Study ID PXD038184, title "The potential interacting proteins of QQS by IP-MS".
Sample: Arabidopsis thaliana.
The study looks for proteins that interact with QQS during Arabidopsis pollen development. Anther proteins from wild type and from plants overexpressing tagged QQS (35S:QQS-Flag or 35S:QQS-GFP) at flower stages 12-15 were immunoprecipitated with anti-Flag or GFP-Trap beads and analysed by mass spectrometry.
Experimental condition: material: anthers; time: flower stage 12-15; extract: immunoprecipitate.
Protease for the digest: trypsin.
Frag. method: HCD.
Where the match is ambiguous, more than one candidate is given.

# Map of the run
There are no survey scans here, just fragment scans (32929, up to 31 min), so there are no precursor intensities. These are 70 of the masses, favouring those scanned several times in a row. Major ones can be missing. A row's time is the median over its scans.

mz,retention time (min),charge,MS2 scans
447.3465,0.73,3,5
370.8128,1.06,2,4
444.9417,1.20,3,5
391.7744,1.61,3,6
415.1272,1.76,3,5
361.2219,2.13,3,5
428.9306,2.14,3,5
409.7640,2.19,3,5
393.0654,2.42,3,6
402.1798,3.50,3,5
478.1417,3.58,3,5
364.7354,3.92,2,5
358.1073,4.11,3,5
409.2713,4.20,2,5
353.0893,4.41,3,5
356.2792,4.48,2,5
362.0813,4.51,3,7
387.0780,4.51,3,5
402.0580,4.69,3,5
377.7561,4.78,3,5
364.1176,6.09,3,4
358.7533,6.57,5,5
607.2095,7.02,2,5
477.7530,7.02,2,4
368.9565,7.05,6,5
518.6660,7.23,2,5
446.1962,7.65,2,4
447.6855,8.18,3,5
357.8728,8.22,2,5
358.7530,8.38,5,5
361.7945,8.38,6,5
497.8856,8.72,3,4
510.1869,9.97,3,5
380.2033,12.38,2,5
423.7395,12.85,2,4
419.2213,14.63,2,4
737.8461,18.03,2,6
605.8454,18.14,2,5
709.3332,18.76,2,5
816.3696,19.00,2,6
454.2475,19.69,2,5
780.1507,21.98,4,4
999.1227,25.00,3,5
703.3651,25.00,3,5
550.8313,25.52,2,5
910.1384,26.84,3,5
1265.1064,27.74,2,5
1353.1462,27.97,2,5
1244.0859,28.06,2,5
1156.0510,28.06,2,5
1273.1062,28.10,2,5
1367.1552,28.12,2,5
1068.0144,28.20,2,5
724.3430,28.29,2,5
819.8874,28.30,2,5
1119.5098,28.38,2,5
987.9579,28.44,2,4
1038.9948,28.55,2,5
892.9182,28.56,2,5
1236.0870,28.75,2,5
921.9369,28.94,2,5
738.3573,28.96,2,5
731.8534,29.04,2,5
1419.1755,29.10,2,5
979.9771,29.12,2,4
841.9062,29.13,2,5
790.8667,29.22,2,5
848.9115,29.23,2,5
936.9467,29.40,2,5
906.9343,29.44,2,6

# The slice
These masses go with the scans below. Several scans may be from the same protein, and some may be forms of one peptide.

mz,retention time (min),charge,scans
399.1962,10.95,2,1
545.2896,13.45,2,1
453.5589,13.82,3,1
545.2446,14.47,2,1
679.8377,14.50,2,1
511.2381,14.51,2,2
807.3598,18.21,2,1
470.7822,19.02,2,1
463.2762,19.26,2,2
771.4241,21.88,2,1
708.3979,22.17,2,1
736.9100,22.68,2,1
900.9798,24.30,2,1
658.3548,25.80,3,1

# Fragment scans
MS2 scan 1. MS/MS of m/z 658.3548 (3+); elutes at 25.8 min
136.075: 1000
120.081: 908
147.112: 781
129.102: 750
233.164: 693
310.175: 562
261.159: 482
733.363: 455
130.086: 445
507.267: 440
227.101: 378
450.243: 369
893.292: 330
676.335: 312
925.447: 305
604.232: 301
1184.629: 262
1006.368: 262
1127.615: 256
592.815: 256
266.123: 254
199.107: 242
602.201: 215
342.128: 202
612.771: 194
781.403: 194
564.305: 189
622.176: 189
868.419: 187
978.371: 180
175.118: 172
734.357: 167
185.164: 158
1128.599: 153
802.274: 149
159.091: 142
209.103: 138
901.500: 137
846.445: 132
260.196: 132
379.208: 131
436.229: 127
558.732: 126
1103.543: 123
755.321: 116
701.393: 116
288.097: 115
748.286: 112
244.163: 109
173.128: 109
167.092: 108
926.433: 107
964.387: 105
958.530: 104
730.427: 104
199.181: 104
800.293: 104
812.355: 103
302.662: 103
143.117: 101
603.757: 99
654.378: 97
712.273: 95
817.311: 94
Potential peptides: unknown

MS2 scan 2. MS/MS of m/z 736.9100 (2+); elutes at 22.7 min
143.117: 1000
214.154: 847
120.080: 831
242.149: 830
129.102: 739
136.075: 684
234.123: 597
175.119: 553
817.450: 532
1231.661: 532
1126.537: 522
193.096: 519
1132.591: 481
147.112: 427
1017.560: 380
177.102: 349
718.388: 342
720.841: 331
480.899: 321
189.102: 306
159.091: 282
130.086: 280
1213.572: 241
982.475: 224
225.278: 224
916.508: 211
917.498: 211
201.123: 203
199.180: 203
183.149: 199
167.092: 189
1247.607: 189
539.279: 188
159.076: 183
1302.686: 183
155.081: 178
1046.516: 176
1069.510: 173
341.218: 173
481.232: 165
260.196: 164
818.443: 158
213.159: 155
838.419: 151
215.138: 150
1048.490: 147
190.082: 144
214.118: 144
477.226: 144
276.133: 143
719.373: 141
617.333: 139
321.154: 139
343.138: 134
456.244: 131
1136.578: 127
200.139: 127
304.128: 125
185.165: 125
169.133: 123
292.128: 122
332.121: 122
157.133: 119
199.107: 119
Potential peptides:
* (+57.02)-LAVDTVVTNLQSR	0.85
Matched peaks:
143.117: a1
175.119: y1
214.154: a2
242.149: b2
341.218: b3
456.244: b4
539.279: b5-H2O
617.333: y5
718.388: y6
817.450: y7
916.508: y8
1017.560: y9
1132.591: y10
1231.661: y11
1302.686: y12

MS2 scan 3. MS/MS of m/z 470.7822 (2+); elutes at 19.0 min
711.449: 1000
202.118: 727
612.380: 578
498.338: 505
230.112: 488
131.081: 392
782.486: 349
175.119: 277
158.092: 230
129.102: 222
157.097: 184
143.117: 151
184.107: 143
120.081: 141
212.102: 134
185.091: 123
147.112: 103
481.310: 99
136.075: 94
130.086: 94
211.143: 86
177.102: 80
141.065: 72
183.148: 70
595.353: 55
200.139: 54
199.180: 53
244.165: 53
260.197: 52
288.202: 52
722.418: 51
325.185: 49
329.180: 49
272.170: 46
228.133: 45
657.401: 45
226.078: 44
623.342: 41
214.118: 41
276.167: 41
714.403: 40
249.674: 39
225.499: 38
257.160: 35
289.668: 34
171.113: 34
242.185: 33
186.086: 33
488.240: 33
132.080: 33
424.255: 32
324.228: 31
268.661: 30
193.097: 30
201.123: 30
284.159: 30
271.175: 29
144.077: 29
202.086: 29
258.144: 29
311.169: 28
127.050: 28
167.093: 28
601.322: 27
Potential peptides:
* (+57.02)-TAVNPLLR	0.85
Matched peaks:
131.081: a1
143.117: int AV-CO
158.092: y1-NH3
171.113: int AV
175.119: y1
183.148: int PL-CO
202.118: a2
211.143: int PL
212.102: b2-H2O
214.118: int VN
230.112: b2
249.674: y4²⁺
271.175: y2-NH3
288.202: y2
311.169: b3-H2O
324.228: int PLL
325.185: int NPL
329.180: b3
424.255: int VNPL
481.310: y4-NH3
498.338: y4
595.353: y5-NH3
612.380: y5
711.449: y6
782.486: y7

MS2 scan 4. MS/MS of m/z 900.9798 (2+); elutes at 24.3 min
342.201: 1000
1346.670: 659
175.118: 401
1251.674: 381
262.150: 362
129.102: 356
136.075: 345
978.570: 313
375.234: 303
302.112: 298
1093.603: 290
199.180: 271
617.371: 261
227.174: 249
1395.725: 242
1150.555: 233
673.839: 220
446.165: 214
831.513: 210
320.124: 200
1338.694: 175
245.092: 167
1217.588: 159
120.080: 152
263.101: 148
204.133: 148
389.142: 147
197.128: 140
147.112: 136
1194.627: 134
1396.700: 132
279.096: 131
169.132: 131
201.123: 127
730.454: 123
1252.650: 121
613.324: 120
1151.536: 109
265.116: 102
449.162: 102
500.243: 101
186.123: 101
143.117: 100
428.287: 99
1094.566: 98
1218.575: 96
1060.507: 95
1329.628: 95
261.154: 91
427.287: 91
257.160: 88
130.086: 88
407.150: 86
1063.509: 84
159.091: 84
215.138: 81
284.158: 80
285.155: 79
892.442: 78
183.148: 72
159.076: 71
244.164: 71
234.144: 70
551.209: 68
Potential peptides:
* LIDIPVSNC(+71.04)LNSNISK	0.35
Matched peaks:
129.102: y1-H2O
130.086: y1-NH3
147.112: y1
199.180: a2
227.174: b2
234.144: y2
284.158: int PVS
342.201: b3
673.839: y12²⁺
1063.509: y9
1150.555: y10
1329.628: y12-NH3
1346.670: y12

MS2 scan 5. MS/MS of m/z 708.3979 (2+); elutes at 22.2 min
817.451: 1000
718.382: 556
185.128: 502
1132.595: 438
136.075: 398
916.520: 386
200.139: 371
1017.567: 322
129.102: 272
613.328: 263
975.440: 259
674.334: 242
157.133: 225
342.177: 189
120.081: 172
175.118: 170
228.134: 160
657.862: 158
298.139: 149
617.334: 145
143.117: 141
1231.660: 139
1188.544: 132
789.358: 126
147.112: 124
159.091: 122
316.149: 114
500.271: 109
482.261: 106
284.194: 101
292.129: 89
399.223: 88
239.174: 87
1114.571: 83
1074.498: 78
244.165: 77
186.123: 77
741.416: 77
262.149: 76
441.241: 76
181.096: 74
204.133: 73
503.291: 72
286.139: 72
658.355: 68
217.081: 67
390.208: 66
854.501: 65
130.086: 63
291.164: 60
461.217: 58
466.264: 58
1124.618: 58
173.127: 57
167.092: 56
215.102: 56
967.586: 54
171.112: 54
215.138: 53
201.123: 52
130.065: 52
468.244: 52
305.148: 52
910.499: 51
Relative to scan 2, the neutral mass is about 57.02 Da lighter. Shared peaks include that scan's y1, y5, y6, y7, y8, y9, y10 and y11. Shifted by that mass: scan 2's b2 to 185.128, b3 to 284.194, b4 to 399.223.
Potential peptides:
* LAVDTVVTNLQSR	0.99
Matched peaks:
143.117: int AV-CO
157.133: a2
171.112: int AV
173.127: int TV-CO
175.118: y1
185.128: b2
200.139: int NL-CO
201.123: int TV
215.102: int VD
217.081: int DT
228.134: int NL
262.149: y2
284.194: b3
286.139: int AVD
298.139: int VDT-H2O
316.149: int VDT
390.208: y3
399.223: b4
482.261: b5-H2O
500.271: b5
503.291: y4
617.334: y5
718.382: y6
817.451: y7
916.520: y8
1017.567: y9
1132.595: y10
1231.660: y11

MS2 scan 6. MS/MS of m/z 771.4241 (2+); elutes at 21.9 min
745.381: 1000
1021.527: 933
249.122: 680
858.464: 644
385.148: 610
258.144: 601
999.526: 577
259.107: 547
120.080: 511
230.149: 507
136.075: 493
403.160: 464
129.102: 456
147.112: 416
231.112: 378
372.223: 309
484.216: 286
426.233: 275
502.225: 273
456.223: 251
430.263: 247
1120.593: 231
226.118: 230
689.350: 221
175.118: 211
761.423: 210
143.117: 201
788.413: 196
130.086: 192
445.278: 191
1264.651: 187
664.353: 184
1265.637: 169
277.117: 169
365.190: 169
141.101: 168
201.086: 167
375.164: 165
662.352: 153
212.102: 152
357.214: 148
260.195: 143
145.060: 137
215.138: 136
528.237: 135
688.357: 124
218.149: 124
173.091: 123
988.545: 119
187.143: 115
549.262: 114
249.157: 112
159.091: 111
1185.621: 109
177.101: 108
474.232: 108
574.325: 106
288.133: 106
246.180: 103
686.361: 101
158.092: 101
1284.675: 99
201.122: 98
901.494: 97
Potential peptides: no confident match

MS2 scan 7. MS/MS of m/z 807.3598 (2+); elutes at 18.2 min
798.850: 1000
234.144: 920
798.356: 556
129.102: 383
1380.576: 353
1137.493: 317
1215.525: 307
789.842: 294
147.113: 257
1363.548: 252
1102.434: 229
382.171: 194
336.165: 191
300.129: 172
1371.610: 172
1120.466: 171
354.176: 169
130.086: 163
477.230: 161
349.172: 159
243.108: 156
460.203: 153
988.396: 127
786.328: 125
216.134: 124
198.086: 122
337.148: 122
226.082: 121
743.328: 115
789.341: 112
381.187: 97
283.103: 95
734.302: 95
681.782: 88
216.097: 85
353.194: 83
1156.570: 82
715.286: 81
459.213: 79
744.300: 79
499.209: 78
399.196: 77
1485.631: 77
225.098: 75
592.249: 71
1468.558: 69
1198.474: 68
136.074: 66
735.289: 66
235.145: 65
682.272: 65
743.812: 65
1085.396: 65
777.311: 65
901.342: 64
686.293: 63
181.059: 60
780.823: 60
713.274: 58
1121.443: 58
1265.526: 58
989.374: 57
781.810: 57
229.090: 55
Potential peptides: none found

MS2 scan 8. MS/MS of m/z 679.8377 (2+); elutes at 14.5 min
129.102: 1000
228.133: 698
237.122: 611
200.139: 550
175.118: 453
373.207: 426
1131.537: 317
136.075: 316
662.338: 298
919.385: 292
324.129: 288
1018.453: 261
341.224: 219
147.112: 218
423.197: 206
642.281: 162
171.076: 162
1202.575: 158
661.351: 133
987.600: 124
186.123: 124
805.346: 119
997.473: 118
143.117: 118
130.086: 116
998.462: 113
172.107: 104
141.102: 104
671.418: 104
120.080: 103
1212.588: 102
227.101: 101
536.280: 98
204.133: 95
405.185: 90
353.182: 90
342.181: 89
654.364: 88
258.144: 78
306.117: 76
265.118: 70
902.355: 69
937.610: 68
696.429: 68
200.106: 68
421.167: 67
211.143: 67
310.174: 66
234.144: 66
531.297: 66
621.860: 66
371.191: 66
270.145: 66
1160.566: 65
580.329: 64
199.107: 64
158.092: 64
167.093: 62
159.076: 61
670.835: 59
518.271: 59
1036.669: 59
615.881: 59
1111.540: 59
Potential peptides:
* (+57.02)-VALVNYGEDHGK	0.85
Matched peaks:
129.102: a1
130.086: y1-NH3
136.075: imm. Y
147.112: y1
186.123: y2-H2O
200.139: a2
204.133: y2
228.133: b2
642.281: y6
670.835: precursor-H2O²⁺
805.346: y7
902.355: y8-NH3
919.385: y8
1018.453: y9
1131.537: y10
1202.575: y11

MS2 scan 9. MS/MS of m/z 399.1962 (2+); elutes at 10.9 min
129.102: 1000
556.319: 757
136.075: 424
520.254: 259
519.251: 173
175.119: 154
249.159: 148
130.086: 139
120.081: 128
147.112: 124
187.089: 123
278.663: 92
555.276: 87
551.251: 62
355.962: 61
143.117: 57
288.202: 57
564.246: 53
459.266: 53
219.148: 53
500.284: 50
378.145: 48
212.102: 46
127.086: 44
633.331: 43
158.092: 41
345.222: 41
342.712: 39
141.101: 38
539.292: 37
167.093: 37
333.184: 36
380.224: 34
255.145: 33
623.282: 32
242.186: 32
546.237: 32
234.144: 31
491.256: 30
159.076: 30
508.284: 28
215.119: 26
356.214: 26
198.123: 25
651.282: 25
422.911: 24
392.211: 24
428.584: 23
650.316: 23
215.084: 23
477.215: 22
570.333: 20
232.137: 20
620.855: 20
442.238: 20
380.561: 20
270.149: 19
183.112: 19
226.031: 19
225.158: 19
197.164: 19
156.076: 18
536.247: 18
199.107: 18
Potential peptides:
* M(+15.99)NKSSSK	0.60
Matched peaks:
129.102: y1-H2O
130.086: y1-NH3
147.112: y1
234.144: y2
477.215: b4
536.247: a5
546.237: b5-H2O
564.246: b5
623.282: a6
633.331: y6-NH3
651.282: b6

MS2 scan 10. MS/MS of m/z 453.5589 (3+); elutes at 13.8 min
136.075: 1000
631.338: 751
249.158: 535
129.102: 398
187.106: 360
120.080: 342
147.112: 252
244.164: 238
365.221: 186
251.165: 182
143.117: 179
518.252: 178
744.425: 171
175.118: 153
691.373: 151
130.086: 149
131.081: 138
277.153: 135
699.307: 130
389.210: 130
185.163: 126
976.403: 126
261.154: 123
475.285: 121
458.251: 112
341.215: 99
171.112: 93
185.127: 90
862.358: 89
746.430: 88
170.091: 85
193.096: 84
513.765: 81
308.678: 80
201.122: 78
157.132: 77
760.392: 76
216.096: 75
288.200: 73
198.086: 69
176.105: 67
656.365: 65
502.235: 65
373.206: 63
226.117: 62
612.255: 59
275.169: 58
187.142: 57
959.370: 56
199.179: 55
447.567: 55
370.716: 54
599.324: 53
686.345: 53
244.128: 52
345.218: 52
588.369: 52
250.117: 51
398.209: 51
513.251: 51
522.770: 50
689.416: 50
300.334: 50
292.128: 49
Potential peptides: not identified

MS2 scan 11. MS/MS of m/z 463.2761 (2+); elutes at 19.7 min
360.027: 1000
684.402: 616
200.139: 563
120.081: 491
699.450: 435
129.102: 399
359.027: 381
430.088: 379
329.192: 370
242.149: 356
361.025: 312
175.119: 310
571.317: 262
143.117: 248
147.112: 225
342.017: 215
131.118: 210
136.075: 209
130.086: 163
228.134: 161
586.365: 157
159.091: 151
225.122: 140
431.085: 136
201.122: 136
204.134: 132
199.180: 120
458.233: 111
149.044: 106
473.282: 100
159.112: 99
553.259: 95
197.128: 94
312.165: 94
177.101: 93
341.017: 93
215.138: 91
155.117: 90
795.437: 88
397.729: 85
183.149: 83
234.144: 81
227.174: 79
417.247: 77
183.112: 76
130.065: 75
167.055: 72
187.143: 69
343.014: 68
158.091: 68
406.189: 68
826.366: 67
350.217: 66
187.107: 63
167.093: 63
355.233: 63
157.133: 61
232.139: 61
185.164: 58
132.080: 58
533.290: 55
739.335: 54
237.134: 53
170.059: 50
Potential peptides:
* LQLLEPGR	0.99
Matched peaks:
158.091: y1-NH3
175.119: y1
225.122: b2-NH3
232.139: y2
242.149: b2
312.165: y3-NH3
329.192: y3
355.233: b3
397.729: y7-H2O²⁺
458.233: y4
571.317: y5
684.402: y6
795.437: y7-NH3

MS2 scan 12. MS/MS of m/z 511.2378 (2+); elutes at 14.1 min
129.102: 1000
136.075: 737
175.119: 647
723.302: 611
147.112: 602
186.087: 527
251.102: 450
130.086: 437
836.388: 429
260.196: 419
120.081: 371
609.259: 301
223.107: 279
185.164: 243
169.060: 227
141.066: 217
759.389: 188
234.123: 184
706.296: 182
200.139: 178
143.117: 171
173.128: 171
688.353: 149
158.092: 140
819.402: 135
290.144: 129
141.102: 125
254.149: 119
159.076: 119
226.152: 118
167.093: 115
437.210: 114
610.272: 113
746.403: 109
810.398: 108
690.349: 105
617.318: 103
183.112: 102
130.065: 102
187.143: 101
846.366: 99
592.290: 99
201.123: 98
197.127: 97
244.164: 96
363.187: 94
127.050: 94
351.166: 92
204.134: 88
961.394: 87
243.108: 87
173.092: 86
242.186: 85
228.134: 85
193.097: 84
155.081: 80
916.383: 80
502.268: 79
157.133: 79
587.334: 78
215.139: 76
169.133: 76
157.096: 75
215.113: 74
Potential peptides:
* ANLND(+57.02)FDR	0.90
Matched peaks:
120.081: imm. F
158.092: a2
169.060: b2-NH3
175.119: y1
186.087: b2
290.144: y2
437.210: y3
609.259: y4
723.302: y5
836.388: y6

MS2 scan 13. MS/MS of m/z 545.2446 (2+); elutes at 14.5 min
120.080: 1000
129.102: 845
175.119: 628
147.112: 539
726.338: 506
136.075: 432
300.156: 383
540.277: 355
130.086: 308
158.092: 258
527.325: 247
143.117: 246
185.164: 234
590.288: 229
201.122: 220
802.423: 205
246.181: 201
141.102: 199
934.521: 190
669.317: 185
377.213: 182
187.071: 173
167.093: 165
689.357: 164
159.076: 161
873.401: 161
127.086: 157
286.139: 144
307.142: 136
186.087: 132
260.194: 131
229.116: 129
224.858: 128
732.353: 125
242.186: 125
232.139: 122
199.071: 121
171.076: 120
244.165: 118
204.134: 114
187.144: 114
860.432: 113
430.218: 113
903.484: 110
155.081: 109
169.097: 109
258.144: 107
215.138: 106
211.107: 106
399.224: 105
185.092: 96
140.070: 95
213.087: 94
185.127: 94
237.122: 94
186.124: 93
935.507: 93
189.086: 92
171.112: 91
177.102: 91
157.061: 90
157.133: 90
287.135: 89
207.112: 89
Potential peptides:
* ESFGEYTTR	0.99
Matched peaks:
120.080: imm. F
136.075: imm. Y
158.092: y1-NH3
175.119: y1
189.086: a2
199.071: b2-H2O
377.213: y3
540.277: y4
669.317: y5
726.338: y6
873.401: y7

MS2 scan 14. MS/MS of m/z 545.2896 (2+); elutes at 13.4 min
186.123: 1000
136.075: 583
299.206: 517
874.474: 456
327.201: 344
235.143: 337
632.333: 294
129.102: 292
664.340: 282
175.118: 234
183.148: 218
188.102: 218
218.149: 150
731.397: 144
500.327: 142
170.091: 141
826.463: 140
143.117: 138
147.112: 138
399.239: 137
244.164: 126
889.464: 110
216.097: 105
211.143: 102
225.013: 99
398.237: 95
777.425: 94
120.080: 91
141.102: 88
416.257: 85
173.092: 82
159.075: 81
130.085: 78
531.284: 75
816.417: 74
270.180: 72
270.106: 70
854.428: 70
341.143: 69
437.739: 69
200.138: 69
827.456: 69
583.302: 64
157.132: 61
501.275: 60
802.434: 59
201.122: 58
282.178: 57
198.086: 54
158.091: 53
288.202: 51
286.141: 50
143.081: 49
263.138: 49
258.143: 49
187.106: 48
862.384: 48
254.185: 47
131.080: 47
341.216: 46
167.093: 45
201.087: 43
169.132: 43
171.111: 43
Potential peptides:
* (+57.02)-SAPIYTQPR	0.65
Matched peaks:
136.075: imm. Y
158.091: y1-NH3
175.118: y1
188.102: a2
198.086: b2-H2O
216.097: b2
282.178: int API
437.739: y7²⁺
501.275: y4
664.340: y5
777.425: y6
874.474: y7

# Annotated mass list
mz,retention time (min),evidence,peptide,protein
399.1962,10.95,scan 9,M(+15.99)NKSSSK (uncertain),-
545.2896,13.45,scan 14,(+57.02)-SAPIYTQPR (uncertain),"APS1, if the peptide is right"
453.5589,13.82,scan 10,no label,-
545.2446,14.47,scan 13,ESFGEYTTR,SIR
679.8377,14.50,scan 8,(+57.02)-VALVNYGEDHGK,RPL14B
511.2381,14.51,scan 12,ANLND(+57.02)FDR,RPL14B
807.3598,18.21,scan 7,no label,-
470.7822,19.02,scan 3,(+57.02)-TAVNPLLR,PSAL
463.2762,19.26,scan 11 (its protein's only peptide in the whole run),LQLLEPGR,VAC14 (rests on one peptide)
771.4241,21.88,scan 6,no label,-
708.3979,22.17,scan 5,LAVDTVVTNLQSR,At2g33210
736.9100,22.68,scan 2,(+57.02)-LAVDTVVTNLQSR,At2g33210
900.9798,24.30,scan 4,LIDIPVSNC(+71.04)LNSNISK (only a guess),"APS1, if the peptide is right"
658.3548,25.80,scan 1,no label,-

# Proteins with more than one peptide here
- Scans 8 and 12: 2 peptides of Large ribosomal subunit protein eL14y (RPL14B, Q9T043). These scans cover residues 12-23 and 100-107 of its 134 residues.